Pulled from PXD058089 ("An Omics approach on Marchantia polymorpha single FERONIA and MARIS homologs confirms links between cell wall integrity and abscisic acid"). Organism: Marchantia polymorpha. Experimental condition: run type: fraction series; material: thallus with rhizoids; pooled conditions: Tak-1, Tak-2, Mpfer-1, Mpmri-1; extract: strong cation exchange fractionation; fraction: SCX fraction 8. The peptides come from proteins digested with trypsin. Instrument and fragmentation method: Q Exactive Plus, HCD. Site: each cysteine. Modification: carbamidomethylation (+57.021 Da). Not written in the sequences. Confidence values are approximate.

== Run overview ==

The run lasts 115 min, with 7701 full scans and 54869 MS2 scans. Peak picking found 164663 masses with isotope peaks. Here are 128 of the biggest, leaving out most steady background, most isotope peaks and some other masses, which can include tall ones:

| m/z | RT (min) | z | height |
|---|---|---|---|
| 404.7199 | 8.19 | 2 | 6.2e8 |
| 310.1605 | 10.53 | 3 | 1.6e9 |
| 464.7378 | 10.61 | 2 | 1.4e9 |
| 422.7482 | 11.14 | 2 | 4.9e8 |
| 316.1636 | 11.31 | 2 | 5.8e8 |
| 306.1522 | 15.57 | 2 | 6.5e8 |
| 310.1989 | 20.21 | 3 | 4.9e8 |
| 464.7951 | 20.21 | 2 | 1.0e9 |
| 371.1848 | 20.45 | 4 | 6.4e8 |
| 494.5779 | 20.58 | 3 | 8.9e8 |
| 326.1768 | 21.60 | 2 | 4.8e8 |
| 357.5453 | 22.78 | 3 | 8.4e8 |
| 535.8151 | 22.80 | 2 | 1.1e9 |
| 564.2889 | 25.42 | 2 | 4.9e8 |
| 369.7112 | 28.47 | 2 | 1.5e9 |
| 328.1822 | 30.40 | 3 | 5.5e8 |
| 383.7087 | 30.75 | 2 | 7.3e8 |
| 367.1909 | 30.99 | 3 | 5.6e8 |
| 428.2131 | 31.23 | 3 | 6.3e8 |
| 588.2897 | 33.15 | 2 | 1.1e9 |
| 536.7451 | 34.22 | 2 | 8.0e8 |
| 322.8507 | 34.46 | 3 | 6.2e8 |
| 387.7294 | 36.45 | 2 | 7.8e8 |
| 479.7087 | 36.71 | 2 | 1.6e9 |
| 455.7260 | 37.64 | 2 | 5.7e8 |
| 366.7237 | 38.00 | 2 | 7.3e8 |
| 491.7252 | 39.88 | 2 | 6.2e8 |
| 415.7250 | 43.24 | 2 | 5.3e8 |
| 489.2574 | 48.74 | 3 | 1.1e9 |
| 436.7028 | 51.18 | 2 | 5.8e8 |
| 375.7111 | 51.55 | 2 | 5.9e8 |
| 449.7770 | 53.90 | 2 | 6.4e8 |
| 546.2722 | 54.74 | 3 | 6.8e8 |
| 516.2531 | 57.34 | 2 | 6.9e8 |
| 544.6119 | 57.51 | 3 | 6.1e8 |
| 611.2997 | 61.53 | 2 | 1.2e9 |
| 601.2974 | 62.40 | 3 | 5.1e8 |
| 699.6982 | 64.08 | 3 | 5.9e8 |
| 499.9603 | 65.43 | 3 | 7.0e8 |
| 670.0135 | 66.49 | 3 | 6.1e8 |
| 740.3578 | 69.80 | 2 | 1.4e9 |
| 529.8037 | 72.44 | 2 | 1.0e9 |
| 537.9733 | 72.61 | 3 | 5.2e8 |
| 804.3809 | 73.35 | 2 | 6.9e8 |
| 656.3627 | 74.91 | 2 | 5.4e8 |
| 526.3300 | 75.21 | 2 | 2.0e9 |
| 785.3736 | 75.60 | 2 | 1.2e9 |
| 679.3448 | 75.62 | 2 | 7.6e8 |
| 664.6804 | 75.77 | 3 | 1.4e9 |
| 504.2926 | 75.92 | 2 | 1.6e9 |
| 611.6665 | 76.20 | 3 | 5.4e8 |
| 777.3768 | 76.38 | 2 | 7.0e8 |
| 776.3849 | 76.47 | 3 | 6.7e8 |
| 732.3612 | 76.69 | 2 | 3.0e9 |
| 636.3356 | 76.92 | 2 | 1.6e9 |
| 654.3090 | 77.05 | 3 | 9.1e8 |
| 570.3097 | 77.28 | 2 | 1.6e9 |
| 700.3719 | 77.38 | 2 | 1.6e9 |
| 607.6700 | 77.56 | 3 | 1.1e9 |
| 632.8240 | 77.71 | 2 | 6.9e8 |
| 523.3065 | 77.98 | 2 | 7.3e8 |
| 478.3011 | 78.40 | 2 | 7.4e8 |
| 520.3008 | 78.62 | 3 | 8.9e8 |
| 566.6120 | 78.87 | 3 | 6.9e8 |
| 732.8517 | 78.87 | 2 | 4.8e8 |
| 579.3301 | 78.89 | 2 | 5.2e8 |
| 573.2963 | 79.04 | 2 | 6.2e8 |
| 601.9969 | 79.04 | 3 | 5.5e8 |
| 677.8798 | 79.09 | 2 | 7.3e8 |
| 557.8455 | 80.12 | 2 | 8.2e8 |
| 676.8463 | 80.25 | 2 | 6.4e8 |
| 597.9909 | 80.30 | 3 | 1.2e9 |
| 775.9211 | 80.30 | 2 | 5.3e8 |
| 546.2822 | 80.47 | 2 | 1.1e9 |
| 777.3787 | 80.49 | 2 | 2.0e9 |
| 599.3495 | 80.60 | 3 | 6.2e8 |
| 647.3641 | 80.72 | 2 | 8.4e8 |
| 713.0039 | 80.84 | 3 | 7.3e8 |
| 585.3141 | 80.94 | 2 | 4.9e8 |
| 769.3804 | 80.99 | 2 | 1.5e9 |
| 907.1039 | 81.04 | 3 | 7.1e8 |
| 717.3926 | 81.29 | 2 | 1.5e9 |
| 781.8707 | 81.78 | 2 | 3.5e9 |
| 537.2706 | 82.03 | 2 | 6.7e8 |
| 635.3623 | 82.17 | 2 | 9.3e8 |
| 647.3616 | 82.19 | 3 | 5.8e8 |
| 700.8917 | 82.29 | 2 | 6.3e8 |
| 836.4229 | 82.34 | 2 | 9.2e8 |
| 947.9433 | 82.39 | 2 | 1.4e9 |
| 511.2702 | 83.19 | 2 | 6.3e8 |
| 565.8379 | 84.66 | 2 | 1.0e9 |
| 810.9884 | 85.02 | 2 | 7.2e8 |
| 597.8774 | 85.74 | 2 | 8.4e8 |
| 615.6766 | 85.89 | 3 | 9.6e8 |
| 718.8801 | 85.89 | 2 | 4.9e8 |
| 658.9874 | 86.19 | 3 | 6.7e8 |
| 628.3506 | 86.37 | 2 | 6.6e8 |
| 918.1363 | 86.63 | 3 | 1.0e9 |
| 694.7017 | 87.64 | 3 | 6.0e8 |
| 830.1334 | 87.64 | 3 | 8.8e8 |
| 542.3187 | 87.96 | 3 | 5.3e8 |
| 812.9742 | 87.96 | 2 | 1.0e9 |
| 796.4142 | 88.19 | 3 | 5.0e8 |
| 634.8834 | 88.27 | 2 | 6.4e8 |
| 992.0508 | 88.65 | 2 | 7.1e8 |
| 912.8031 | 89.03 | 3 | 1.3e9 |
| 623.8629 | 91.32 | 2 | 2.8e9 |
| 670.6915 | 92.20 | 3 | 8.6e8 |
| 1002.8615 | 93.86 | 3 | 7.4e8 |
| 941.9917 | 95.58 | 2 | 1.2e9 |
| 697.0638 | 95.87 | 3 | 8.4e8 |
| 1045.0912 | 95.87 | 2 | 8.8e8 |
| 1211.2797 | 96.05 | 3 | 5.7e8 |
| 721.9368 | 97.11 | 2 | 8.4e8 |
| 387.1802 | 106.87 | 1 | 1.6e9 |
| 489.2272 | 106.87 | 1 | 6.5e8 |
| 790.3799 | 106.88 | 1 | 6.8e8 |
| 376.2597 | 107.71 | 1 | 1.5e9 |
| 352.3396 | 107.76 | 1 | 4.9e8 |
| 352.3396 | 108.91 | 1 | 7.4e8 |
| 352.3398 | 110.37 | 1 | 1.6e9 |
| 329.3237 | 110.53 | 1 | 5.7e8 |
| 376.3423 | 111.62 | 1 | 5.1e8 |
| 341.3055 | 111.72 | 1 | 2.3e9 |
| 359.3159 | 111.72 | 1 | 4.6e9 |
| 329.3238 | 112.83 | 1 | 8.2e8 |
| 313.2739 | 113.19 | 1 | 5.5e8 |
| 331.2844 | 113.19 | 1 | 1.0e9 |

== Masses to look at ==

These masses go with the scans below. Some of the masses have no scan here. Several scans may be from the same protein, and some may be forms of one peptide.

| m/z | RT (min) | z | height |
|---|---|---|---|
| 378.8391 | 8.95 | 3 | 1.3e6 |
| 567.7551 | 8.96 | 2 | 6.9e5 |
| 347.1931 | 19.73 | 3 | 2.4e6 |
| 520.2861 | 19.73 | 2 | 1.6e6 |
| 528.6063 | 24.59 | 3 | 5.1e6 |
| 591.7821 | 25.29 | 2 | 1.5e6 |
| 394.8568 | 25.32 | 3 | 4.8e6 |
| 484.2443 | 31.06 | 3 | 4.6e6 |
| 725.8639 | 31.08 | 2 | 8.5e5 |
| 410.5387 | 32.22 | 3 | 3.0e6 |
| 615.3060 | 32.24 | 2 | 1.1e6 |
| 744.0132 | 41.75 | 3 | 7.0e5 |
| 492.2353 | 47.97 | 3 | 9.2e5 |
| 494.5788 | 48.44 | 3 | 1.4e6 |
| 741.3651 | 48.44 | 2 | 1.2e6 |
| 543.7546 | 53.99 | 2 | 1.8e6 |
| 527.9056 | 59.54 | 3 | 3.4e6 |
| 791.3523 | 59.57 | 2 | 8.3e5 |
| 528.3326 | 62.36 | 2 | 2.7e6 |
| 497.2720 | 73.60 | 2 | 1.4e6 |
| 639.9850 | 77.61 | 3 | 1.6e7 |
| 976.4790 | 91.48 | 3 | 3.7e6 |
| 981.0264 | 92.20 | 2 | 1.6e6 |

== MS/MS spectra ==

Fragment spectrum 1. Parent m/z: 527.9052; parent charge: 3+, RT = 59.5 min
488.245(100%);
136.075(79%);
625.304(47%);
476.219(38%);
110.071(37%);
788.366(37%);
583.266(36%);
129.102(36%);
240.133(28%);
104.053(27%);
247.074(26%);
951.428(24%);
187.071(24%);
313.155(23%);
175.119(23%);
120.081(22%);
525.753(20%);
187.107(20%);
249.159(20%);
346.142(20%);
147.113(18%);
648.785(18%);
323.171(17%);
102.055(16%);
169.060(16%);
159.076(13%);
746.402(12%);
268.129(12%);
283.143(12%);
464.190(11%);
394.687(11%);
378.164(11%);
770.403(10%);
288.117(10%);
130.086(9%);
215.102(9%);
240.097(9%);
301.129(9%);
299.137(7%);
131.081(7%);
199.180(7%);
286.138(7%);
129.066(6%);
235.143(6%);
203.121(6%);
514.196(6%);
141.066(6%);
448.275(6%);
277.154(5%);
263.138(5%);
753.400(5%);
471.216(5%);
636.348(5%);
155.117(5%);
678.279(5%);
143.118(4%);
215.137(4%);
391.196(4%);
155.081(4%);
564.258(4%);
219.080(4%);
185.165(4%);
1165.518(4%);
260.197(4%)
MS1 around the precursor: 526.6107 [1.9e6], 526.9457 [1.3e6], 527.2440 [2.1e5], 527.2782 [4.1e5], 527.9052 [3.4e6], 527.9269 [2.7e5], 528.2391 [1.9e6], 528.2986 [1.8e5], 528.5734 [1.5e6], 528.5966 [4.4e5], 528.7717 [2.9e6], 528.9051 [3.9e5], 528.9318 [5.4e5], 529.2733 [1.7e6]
Best match: EGVMDVYYHPSER
Match confidence: 99%
Source protein: RRM domain-containing protein (AXG93_2334s1040, A0A176W5K4)
Identified fragments: 175.119 is y1 +R; 391.196 is y3 +SE; 488.245 is y4 +P; 625.304 is y5 +H; 313.155 is y5++; 788.366 is y6 +Y; 394.687 is y6++; 951.428 is y7 +Y; 476.219 is y7++; 525.753 is y8++ +V; 1165.518 is y9 +D; 583.266 is y9++; 648.785 is y10++ +M; 187.071 is b2 +EG; 286.138 is b3 +V; 471.216 is y4-NH3; 169.060 is b2-H2O; 268.129 is b3-H2O; 514.196 is b5-H2O; 102.055 is a1; 159.076 is a2; 187.107 is int DV-CO; 215.102 is int DV; 219.080 is int MD-CO; 235.143 is int VY-CO; 247.074 is int MD; 263.138 is int VY; 301.129 is int YH; 346.142 is int VMD; 378.164 is int DVY; 464.190 is int YYH; 104.053 is imm. M; 110.071 is imm. H; 136.075 is imm. Y

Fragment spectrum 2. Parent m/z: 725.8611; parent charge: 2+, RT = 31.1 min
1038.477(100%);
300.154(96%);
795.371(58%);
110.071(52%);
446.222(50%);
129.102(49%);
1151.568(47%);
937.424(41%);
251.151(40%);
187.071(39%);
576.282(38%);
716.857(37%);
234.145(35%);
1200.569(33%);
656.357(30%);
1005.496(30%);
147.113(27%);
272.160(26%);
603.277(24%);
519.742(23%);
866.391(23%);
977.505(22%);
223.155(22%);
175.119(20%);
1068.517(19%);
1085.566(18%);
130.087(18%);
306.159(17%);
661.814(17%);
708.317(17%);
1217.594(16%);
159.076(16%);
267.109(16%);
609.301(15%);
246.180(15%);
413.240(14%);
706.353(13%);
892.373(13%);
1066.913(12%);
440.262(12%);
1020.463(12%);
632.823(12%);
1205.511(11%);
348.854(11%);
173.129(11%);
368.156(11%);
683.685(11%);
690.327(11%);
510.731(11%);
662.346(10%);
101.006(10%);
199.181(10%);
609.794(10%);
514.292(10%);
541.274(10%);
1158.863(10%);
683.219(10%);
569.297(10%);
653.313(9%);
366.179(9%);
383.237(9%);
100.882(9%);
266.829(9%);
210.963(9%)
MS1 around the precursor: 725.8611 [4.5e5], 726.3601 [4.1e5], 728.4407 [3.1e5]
Best match: DAILTACHEGHVK
Match confidence: 99%
Source protein: Uncharacterized protein (AXG93_4368s2230, A0A176VZE9)
Identified fragments: 147.113 is y1 +K; 246.180 is y2 +V; 383.237 is y3 +H; 440.262 is y4 +G; 569.297 is y5 +E; 706.353 is y6 +H; 866.391 is y7 +C; 937.424 is y8 +A; 1038.477 is y9 +T; 519.742 is y9++; 1151.568 is y10 +L; 576.282 is y10++; 632.823 is y11++ +I; 187.071 is b2 +DA; 300.154 is b3 +I; 413.240 is b4 +L; 514.292 is b5 +T; 603.277 is b11++; 129.102 is y1-H2O; 130.087 is y1-NH3; 1020.463 is y9-H2O; 510.731 is y9-H2O++; 159.076 is a2; 272.160 is a3; 716.857 is precursor-H2O++; 267.109 is int HE; 110.071 is imm. H

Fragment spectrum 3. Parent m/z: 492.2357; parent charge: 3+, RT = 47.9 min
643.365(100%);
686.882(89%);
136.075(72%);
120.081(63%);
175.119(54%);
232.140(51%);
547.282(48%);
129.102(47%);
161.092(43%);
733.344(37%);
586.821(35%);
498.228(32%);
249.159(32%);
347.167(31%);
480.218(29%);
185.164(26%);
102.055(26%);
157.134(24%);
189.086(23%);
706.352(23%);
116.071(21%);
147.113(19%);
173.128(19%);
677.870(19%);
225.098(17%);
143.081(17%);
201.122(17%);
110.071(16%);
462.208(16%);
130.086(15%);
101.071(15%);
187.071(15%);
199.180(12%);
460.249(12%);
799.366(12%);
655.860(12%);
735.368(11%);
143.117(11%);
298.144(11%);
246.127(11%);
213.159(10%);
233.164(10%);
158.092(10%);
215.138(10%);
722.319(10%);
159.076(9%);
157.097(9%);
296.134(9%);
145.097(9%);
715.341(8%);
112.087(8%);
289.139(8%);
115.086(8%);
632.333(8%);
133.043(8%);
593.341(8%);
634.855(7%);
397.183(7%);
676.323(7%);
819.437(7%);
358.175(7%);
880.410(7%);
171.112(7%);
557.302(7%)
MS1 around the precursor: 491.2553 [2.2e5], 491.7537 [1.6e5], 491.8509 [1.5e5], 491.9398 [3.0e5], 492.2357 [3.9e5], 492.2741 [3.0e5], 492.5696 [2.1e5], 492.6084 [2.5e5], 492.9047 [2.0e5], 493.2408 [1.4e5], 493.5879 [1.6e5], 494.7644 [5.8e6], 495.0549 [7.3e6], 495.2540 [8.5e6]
Best match: SHATTPFGESIDGR
Match confidence: 99%
Source protein: Uncharacterized protein (AXG93_1487s1040, A0A176WN33)
Identified fragments: 175.119 is y1 +R; 232.140 is y2 +G; 347.167 is y3 +D; 460.249 is y4 +I; 547.282 is y5 +S; 676.323 is y6 +E; 733.344 is y7 +G; 880.410 is y8 +F; 225.098 is b2 +SH; 296.134 is b3 +A; 397.183 is b4 +T; 498.228 is b5 +T; 298.144 is b6++ +P; 799.366 is b8 +FG; 158.092 is y1-NH3; 715.341 is y7-H2O; 358.175 is y7-H2O++; 480.218 is b5-H2O; 289.139 is b6-H2O++; 102.055 is imm. E; 110.071 is imm. H; 112.087 is imm. R-NH3; 120.081 is imm. F

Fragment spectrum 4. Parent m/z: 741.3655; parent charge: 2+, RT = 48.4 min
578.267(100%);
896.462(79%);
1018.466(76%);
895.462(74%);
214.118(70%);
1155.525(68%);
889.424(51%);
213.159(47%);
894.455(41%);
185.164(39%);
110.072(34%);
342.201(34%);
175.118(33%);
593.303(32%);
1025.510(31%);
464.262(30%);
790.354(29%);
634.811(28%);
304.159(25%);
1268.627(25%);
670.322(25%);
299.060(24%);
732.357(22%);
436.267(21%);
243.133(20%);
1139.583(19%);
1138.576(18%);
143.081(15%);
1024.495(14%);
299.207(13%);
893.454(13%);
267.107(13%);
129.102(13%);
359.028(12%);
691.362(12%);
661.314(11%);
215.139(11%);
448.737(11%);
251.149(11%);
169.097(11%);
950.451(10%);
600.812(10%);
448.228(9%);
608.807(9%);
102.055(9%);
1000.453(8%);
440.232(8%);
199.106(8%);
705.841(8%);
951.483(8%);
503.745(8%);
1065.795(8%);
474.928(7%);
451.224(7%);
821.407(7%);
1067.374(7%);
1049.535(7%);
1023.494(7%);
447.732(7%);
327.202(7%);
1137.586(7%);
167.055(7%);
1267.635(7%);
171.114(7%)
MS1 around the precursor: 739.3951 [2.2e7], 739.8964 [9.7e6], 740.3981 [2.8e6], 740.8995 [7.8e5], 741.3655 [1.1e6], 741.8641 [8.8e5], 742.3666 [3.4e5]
Best match: AAALHEVEEVEER
Match confidence: 99%
Source protein: Uncharacterized protein (AXG93_2818s1330, A0A176VZ20)
Identified fragments: 175.118 is y1 +R; 304.159 is y2 +E; 661.314 is y5 +EVE; 790.354 is y6 +E; 889.424 is y7 +V; 1018.466 is y8 +E; 1155.525 is y9 +H; 578.267 is y9++; 634.811 is y10++ +L; 670.322 is y11++ +A; 705.841 is y12++ +A; 143.081 is b2 +AA; 214.118 is b3 +A; 327.202 is b4 +L; 464.262 is b5 +H; 593.303 is b6 +E; 821.407 is b8 +VE; 950.451 is b9 +E; 1049.535 is b10 +V; 1000.453 is y8-H2O; 299.207 is a4; 436.267 is a5; 732.357 is precursor-H2O++; 251.149 is int LH; 267.107 is int HE; 102.055 is imm. E; 110.072 is imm. H

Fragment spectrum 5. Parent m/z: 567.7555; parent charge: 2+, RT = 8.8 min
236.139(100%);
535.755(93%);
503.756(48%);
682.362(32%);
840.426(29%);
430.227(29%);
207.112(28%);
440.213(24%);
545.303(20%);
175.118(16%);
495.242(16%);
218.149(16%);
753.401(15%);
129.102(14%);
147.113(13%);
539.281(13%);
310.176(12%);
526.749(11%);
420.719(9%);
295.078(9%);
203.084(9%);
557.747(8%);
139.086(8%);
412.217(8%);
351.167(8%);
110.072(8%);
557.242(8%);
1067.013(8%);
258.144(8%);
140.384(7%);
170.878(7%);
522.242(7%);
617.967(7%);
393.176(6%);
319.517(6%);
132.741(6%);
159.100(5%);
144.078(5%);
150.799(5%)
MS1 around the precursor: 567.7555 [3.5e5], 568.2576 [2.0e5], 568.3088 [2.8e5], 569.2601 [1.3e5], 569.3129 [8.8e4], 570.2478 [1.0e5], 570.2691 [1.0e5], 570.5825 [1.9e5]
Best match: M[Oxidation]M[Oxidation]SAHGEIAR
Match confidence: 90%
Source protein: RRM domain-containing protein (AXG93_2334s1040, A0A176W5K4)
Identified fragments: 175.118 is y1 +R; 545.303 is y5; 682.362 is y6 +H; 753.401 is y7 +A; 840.426 is y8 +S; 420.719 is y8++; 295.078 is b2 +M[Oxidation]M[Oxidation]; 535.755 is precursor-CH4SO++; 110.072 is imm. H

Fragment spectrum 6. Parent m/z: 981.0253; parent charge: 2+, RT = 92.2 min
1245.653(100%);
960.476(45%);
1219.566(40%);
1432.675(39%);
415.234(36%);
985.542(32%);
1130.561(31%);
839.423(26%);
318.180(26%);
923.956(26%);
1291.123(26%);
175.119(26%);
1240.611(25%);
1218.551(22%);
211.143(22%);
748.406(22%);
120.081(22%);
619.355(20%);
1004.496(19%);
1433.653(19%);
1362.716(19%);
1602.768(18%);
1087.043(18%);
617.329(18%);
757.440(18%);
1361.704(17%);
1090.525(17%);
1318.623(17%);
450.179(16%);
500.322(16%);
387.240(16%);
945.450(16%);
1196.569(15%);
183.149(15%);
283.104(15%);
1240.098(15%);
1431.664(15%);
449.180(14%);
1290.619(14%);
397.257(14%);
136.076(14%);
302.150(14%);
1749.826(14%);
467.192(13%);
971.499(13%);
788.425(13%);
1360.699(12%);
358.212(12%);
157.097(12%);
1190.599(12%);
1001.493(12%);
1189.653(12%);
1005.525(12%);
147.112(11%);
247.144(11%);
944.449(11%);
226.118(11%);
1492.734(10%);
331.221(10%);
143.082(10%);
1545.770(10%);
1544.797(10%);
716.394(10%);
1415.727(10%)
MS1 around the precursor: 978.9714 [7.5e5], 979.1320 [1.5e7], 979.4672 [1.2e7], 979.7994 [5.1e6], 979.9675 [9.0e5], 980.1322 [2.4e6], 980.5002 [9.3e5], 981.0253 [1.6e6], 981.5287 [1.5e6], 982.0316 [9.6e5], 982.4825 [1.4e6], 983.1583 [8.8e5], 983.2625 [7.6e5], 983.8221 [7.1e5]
Best match: FVAVEGLPYPMPISAIEK
Match confidence: 90%
Source protein: RRM domain-containing protein (AXG93_2334s1040, A0A176W5K4)
Identified fragments: 147.112 is y1 +K; 757.440 is y7; 985.542 is y9 +PM; 1245.653 is y11 +PY; 1544.797 is y14 +EGL; 247.144 is b2 +FV; 318.180 is b3 +A; 716.394 is b7; 120.081 is imm. F; 136.076 is imm. Y

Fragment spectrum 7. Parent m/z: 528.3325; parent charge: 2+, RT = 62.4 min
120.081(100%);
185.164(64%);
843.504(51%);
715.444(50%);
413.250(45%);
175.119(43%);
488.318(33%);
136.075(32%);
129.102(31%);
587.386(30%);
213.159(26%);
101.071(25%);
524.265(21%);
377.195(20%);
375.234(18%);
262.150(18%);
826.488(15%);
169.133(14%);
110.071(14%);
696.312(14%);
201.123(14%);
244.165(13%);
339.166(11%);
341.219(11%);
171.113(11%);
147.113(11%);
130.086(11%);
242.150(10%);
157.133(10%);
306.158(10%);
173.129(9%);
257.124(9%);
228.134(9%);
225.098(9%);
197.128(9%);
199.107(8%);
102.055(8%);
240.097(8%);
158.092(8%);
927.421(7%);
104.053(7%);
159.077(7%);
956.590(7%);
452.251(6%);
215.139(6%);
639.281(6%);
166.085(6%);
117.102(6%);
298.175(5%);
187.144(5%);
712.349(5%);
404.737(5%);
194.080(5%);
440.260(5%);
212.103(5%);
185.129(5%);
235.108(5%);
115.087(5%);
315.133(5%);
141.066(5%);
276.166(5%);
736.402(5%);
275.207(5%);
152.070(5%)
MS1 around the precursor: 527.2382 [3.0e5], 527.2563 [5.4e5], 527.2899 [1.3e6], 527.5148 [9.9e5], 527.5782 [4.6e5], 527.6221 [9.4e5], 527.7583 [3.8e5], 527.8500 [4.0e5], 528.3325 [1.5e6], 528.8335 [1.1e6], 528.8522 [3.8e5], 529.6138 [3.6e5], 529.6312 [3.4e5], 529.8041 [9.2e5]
Best match: VLQQVLLSR
Match confidence: 99%
Source protein: Arp2/3 complex 34 kDa subunit (Mp_1g13680, A0AAF6APT5)
Identified fragments: 175.119 is y1 +R; 262.150 is y2 +S; 375.234 is y3 +L; 488.318 is y4 +L; 587.386 is y5 +V; 715.444 is y6 +Q; 843.504 is y7 +Q; 956.590 is y8 +L; 213.159 is b2 +VL; 341.219 is b3 +Q; 158.092 is y1-NH3; 413.250 is y7-H2O++; 452.251 is b4-NH3; 185.164 is a2; 173.129 is int LS-CO; 201.123 is int LS; 228.134 is int QV; 242.150 is int LQ; 257.124 is int QQ; 101.071 is imm. Q

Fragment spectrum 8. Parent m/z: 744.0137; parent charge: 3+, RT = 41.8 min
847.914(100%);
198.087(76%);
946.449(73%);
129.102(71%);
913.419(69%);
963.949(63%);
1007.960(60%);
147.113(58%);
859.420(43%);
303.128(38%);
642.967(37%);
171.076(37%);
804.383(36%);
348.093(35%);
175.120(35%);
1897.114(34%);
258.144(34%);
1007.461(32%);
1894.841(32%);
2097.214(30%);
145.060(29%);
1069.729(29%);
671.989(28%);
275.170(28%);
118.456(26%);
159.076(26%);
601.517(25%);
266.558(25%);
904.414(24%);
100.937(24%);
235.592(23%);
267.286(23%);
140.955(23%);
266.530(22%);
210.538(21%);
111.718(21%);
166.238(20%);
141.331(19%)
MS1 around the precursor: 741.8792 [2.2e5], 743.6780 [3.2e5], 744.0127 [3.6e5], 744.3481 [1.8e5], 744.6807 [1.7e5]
Best match: GSASTMSDVNHDSHLTSNIQK selected as M+1
Match confidence: 90%
Source protein: Ion transport domain-containing protein (AXG93_3612s1180, A0A176WDQ7)
Identified fragments: 147.113 is y1 +K; 275.170 is y2 +Q; 804.383 is y14++; 847.914 is y15++ +S; 913.419 is y16++ +M; 963.949 is y17++ +T; 1007.461 is y18++ +S; 145.060 is b2 +GS; 303.128 is b4 +AS; 129.102 is y1-H2O; 258.144 is y2-NH3; 904.414 is y16-H2O++; 198.087 is b3-H2O; 159.076 is int SA; 1007.960 is y18++ M+1

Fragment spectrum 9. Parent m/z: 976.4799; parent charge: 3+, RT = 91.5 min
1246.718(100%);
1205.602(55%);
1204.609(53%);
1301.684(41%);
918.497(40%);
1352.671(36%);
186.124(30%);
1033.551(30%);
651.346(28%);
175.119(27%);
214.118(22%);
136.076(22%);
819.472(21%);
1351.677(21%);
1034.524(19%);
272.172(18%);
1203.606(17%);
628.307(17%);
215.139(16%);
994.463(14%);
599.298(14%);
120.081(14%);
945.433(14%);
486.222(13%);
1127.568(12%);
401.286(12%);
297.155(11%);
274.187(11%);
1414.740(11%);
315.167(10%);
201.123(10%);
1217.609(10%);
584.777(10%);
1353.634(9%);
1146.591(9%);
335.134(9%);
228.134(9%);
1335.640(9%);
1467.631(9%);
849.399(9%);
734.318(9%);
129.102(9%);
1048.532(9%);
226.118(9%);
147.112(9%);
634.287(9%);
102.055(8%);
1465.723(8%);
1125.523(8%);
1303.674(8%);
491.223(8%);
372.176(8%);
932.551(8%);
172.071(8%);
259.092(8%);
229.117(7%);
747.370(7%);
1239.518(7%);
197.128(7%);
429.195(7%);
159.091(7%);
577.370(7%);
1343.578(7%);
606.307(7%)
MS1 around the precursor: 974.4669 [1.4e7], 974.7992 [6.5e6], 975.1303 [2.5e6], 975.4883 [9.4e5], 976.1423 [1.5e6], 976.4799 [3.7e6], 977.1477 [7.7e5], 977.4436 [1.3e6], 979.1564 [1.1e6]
Best match: unknown

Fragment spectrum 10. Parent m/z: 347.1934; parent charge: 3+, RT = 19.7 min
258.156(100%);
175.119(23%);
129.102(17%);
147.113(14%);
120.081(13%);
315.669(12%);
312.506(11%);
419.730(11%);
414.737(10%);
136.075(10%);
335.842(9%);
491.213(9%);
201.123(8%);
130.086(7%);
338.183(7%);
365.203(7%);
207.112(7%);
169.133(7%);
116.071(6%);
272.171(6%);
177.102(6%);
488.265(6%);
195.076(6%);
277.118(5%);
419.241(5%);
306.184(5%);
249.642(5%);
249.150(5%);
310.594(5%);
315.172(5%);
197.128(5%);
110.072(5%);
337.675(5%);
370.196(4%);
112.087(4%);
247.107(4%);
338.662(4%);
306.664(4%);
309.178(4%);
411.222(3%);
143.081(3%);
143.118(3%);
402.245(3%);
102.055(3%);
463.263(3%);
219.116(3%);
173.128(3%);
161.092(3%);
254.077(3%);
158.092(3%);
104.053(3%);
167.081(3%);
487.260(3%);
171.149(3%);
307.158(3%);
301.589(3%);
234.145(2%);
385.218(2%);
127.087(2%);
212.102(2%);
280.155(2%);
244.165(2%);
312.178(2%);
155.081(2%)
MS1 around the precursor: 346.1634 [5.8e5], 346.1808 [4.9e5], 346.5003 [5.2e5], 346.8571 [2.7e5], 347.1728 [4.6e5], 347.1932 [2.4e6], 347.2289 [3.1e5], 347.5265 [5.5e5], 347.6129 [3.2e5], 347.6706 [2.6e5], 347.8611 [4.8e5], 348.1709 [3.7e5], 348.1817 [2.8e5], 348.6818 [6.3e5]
Best match: NPVVDPSRR
Match confidence: 99%
Source protein: RRM domain-containing protein (AXG93_2334s1040, A0A176W5K4)
Identified fragments: 175.119 is y1 +R; 258.156 is y4++ +PSR; 315.669 is y5++ +D; 365.203 is y6++ +V; 414.737 is y7++ +V; 463.263 is y8++ +P; 309.178 is y8+++; 212.102 is b2 +NP; 158.092 is y1-NH3; 249.150 is y4-H2O++; 249.642 is y4-NH3++; 306.664 is y5-H2O++; 307.158 is y5-NH3++; 195.076 is b2-NH3; 169.133 is int PV-CO; 197.128 is int PV; 411.222 is int PVVD; 112.087 is imm. R-NH3

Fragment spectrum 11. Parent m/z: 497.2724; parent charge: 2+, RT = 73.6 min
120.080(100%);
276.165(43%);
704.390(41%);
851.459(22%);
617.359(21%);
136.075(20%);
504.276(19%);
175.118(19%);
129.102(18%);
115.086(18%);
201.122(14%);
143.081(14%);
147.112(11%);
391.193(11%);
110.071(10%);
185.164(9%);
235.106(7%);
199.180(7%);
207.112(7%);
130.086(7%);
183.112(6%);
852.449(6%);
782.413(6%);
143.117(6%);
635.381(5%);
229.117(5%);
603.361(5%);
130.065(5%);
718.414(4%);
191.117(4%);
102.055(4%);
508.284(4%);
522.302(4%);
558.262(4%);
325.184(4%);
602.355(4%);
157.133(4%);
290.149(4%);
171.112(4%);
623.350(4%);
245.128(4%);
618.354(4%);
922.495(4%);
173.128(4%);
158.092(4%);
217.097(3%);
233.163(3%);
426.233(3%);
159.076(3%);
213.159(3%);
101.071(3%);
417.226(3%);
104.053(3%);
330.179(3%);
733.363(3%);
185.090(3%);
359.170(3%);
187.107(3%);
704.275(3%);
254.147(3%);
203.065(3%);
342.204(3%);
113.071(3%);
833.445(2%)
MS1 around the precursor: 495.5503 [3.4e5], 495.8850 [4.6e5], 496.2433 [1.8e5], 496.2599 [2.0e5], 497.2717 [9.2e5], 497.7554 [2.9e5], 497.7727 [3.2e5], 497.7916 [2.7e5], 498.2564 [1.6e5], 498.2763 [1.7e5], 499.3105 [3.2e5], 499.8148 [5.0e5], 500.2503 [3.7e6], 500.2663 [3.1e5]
Best match: AAFSLLDTR
Match confidence: 99%
Source protein: Ion transport domain-containing protein (AXG93_3612s1180, A0A176WDQ7)
Identified fragments: 175.118 is y1 +R; 276.165 is y2 +T; 391.193 is y3 +D; 504.276 is y4 +L; 617.359 is y5 +L; 704.390 is y6 +S; 851.459 is y7 +F; 426.233 is y7++; 922.495 is y8 +A; 143.081 is b2 +AA; 290.149 is b3 +F; 158.092 is y1-NH3; 833.445 is y7-H2O; 417.226 is y7-H2O++; 359.170 is b4-H2O; 115.086 is a2; 173.128 is int SL-CO; 183.112 is int SL-H2O; 201.122 is int SL; 207.112 is int FS-CO; 217.097 is int FS-H2O; 229.117 is int LD; 235.106 is int FS; 120.080 is imm. F

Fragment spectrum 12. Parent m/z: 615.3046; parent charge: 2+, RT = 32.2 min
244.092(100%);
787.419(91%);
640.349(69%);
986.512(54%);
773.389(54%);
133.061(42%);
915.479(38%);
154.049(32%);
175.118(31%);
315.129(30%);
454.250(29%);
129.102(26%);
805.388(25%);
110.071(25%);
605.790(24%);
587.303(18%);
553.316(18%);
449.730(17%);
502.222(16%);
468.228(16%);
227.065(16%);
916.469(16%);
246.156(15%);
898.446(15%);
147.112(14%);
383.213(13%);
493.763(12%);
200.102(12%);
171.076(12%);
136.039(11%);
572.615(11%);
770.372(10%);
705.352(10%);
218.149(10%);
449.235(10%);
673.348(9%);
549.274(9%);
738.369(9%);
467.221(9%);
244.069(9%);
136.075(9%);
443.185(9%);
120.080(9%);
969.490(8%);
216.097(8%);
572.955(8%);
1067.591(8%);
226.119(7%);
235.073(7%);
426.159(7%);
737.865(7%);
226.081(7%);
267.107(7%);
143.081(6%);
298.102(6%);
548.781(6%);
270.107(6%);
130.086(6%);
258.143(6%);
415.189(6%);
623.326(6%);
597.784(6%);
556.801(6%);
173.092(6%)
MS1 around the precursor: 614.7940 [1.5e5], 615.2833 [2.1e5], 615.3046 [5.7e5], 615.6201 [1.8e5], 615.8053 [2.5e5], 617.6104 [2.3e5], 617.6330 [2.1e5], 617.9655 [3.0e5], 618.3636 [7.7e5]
Best match: DQAQFSVAHAR
Match confidence: 99%
Source protein: Uncharacterized protein (AXG93_4368s2230, A0A176VZE9)
Identified fragments: 175.118 is y1 +R; 246.156 is y2 +A; 383.213 is y3 +H; 454.250 is y4 +A; 553.316 is y5 +V; 640.349 is y6 +S; 787.419 is y7 +F; 915.479 is y8 +Q; 986.512 is y9 +A; 493.763 is y9++; 244.092 is b2 +DQ; 315.129 is b3 +A; 443.185 is b4 +Q; 623.326 is y6-NH3; 898.446 is y8-NH3; 449.235 is y8-H2O++; 449.730 is y8-NH3++; 969.490 is y9-NH3; 548.781 is y10-H2O++; 549.274 is y10-NH3++; 226.081 is b2-H2O; 227.065 is b2-NH3; 298.102 is b3-NH3; 426.159 is b4-NH3; 216.097 is a2; 415.189 is a4; 200.102 is int QA; 258.143 is int SVA; 110.071 is imm. H; 120.080 is imm. F

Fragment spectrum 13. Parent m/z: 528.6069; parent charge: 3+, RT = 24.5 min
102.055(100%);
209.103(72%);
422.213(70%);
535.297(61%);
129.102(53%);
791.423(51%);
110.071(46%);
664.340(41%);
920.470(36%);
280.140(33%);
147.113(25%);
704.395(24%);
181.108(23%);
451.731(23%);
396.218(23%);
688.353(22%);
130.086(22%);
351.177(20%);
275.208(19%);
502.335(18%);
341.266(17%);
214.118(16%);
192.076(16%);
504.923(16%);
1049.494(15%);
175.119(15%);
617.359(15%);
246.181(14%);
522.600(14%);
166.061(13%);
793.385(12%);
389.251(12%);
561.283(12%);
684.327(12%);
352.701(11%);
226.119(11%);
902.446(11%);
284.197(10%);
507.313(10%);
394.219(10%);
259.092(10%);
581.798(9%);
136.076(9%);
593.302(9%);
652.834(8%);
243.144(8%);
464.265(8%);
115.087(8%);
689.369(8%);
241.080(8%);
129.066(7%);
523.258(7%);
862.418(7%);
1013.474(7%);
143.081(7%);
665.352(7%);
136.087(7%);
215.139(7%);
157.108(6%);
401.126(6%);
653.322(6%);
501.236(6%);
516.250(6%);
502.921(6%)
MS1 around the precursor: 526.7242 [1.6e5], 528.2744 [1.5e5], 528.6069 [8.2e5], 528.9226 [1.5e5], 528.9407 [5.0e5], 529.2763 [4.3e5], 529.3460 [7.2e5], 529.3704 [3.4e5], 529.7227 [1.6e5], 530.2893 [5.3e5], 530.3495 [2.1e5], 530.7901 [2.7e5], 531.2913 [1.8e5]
Best match: AHAAALEESSDLNKK
Match confidence: 99%
Source protein: RRM domain-containing protein (AXG93_2334s1040, A0A176W5K4)
Identified fragments: 147.113 is y1 +K; 275.208 is y2 +K; 389.251 is y3 +N; 502.335 is y4 +L; 617.359 is y5 +D; 704.395 is y6 +S; 352.701 is y6++; 791.423 is y7 +S; 396.218 is y7++; 920.470 is y8 +E; 1049.494 is y9 +E; 581.798 is y10++ +L; 652.834 is y12++ +AA; 688.353 is y13++ +A; 504.923 is y14+++ +H; 209.103 is b2 +AH; 280.140 is b3 +A; 351.177 is b4 +A; 422.213 is b5 +A; 535.297 is b6 +L; 664.340 is b7 +E; 793.385 is b8 +E; 129.102 is y1-H2O; 130.086 is y1-NH3; 902.446 is y8-H2O; 451.731 is y8-H2O++; 516.250 is y9-H2O++; 181.108 is a2; 394.219 is a5; 522.600 is precursor-H2O+++; 115.087 is int AA-CO; 143.081 is int AA; 214.118 is int AAA; 241.080 is int EE-H2O; 243.144 is int NK; 259.092 is int EE; 102.055 is imm. E; 110.071 is imm. H

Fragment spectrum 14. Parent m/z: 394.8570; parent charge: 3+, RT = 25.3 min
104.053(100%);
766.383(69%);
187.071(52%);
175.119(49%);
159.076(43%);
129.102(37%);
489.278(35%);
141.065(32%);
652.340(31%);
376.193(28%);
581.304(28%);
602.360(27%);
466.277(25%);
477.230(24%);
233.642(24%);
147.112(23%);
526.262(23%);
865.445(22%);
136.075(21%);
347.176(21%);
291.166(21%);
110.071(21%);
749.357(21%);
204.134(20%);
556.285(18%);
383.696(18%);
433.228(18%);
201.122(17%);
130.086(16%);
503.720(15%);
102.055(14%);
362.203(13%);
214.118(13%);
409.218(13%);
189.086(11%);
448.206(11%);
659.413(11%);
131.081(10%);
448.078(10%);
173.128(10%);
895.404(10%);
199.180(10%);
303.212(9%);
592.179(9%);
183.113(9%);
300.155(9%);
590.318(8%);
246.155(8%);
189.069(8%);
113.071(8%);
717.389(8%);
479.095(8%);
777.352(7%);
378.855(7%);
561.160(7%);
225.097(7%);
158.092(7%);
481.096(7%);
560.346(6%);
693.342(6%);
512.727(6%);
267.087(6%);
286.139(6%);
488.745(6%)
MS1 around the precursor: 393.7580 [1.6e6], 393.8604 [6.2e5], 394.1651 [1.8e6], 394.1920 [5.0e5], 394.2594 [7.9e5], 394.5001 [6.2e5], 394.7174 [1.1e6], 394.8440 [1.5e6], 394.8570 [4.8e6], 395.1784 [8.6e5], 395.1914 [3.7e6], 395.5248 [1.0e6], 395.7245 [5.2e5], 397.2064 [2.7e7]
Best match: MGEVNADYKR
Match confidence: 99%
Source protein: RRM domain-containing protein (AXG93_2334s1040, A0A176W5K4)
Identified fragments: 175.119 is y1 +R; 303.212 is y2 +K; 466.277 is y3 +Y; 233.642 is y3++; 581.304 is y4 +D; 652.340 is y5 +A; 766.383 is y6 +N; 383.696 is y6++; 865.445 is y7 +V; 433.228 is y7++; 526.262 is y9++ +GE; 189.069 is b2 +MG; 158.092 is y1-NH3; 749.357 is y6-NH3; 488.745 is y8-H2O++; 286.139 is int GEV; 102.055 is imm. E; 104.053 is imm. M; 136.075 is imm. Y

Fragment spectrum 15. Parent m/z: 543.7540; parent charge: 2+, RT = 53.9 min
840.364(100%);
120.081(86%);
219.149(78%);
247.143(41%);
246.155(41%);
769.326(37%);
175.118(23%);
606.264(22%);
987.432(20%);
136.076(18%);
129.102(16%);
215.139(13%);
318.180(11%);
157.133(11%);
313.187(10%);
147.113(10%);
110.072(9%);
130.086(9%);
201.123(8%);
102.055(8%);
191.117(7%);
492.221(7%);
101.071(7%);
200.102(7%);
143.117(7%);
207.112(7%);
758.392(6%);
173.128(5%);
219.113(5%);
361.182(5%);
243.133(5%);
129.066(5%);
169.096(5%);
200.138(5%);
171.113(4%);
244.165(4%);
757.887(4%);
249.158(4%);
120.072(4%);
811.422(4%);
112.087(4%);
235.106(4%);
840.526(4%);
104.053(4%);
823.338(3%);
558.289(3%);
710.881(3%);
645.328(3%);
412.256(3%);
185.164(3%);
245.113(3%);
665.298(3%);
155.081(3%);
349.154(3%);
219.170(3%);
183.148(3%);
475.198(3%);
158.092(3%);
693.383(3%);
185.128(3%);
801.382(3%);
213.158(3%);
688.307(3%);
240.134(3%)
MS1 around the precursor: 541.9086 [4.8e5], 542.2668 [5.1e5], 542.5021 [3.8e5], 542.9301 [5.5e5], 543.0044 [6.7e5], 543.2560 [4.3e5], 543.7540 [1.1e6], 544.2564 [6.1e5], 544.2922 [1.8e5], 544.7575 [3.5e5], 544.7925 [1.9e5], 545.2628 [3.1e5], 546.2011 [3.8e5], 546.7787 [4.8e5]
Best match: VFAYNMDAR
Match confidence: 99%
Source protein: tRNA (guanine(37)-N1)-methyltransferase (AXG93_3242s1300, A0A176WGY3)
Identified fragments: 175.118 is y1 +R; 246.155 is y2 +A; 361.182 is y3 +D; 492.221 is y4 +M; 606.264 is y5 +N; 769.326 is y6 +Y; 840.364 is y7 +A; 987.432 is y8 +F; 247.143 is b2 +VF; 318.180 is b3 +A; 158.092 is y1-NH3; 475.198 is y4-NH3; 823.338 is b7-H2O; 219.149 is a2; 191.117 is int FA-CO; 207.112 is int AY-CO; 219.113 is int FA; 235.106 is int AY; 104.053 is imm. M; 112.087 is imm. R-NH3; 120.081 is imm. F; 136.076 is imm. Y

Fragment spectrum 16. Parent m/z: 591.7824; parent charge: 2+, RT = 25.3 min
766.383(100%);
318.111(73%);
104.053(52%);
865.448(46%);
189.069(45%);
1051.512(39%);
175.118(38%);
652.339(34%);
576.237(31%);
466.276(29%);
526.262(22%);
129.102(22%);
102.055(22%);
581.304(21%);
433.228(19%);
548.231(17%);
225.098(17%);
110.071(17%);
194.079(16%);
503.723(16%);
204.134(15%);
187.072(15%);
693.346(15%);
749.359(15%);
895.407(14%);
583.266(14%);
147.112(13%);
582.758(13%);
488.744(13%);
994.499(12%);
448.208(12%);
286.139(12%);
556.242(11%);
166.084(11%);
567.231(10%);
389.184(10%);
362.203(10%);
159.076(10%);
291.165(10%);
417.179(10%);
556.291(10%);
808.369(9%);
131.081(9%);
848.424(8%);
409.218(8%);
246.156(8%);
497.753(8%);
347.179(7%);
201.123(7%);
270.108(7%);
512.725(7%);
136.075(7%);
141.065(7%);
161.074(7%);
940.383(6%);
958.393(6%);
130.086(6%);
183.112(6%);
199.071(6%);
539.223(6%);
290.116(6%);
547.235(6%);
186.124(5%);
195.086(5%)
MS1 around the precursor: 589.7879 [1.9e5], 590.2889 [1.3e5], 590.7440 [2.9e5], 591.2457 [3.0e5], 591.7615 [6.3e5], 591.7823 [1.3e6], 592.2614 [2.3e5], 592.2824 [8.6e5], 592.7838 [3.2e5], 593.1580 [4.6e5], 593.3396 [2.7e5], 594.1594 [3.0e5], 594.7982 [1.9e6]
Same neutral mass as scan 14, in a different charge state and at about the same time. Recurring here: scan 14's y1, y3, y4, y5, y6, y7, y7++ and y9++.
Best match: MGEVNADYKR
Match confidence: 99%
Source protein: RRM domain-containing protein (AXG93_2334s1040, A0A176W5K4)
Identified fragments: 175.118 is y1 +R; 466.276 is y3 +YK; 581.304 is y4 +D; 652.339 is y5 +A; 766.383 is y6 +N; 865.448 is y7 +V; 433.228 is y7++; 994.499 is y8 +E; 497.753 is y8++; 1051.512 is y9 +G; 526.262 is y9++; 189.069 is b2 +MG; 318.111 is b3 +E; 417.179 is b4 +V; 749.359 is y6-NH3; 848.424 is y7-NH3; 488.744 is y8-H2O++; 161.074 is a2; 290.116 is a3; 389.184 is a4; 583.266 is precursor-NH3++; 159.076 is int GE-CO; 187.072 is int GE; 286.139 is int GEV; 102.055 is imm. E; 104.053 is imm. M; 136.075 is imm. Y

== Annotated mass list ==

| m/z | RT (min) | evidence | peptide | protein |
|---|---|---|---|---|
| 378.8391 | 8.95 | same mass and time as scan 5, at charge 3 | M[Oxidation]M[Oxidation]SAHGEIAR | RRM domain-containing protein (A0A176W5K4) |
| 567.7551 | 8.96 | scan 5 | M[Oxidation]M[Oxidation]SAHGEIAR | RRM domain-containing protein (A0A176W5K4) |
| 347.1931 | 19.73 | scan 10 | NPVVDPSRR | RRM domain-containing protein (A0A176W5K4) |
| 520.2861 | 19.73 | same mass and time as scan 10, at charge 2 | NPVVDPSRR | RRM domain-containing protein (A0A176W5K4) |
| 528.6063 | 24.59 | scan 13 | AHAAALEESSDLNKK | RRM domain-containing protein (A0A176W5K4) |
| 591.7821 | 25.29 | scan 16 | MGEVNADYKR | RRM domain-containing protein (A0A176W5K4) |
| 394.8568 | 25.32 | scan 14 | MGEVNADYKR | RRM domain-containing protein (A0A176W5K4) |
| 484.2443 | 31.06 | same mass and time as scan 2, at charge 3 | DAILTACHEGHVK | Uncharacterized protein (A0A176VZE9) |
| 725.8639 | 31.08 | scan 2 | DAILTACHEGHVK | Uncharacterized protein (A0A176VZE9) |
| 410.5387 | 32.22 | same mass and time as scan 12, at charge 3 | DQAQFSVAHAR | Uncharacterized protein (A0A176VZE9) |
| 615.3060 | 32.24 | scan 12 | DQAQFSVAHAR | Uncharacterized protein (A0A176VZE9) |
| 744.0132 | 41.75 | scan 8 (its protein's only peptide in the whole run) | GSASTMSDVNHDSHLTSNIQK selected as M+1 | Ion transport domain-containing protein (A0A176WDQ7) (rests on one peptide) |
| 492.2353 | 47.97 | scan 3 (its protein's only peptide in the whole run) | SHATTPFGESIDGR | Uncharacterized protein (A0A176WN33) (rests on one peptide) |
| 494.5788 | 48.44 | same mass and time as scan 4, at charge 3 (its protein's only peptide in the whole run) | AAALHEVEEVEER | Uncharacterized protein (A0A176VZ20) (rests on one peptide) |
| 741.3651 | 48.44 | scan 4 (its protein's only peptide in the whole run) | AAALHEVEEVEER | Uncharacterized protein (A0A176VZ20) (rests on one peptide) |
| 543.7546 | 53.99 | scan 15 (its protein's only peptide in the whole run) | VFAYNMDAR | tRNA (guanine(37)-N1)-methyltransferase (A0A176WGY3) (rests on one peptide) |
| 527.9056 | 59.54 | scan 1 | EGVMDVYYHPSER | RRM domain-containing protein (A0A176W5K4) |
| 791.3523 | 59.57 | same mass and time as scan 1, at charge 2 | EGVMDVYYHPSER | RRM domain-containing protein (A0A176W5K4) |
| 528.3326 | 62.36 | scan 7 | VLQQVLLSR | Arp2/3 complex 34 kDa subunit (A0AAF6APT5) |
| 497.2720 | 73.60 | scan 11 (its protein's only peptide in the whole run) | AAFSLLDTR | Ion transport domain-containing protein (A0A176WDQ7) (rests on one peptide) |
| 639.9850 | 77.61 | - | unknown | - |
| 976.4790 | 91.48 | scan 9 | unknown | - |
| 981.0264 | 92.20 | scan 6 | FVAVEGLPYPMPISAIEK | RRM domain-containing protein (A0A176W5K4) |

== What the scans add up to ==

- Scans 1, 5, 6, 10, 13, 14 and 16: 6 peptides of RRM domain-containing protein (AXG93_2334s1040, A0A176W5K4). These scans cover residues 74-88, 413-421, 465-492, 576-588 and 598-607 of its 686 residues.
- Scans 2 and 12: 2 peptides of Uncharacterized protein (AXG93_4368s2230, A0A176VZE9). These scans cover residues 432-442 and 646-658 of its 696 residues.
- Scans 8 and 11: 2 peptides of Ion transport domain-containing protein (AXG93_3612s1180, A0A176WDQ7). These scans cover residues 110-130 and 417-425 of its 812 residues.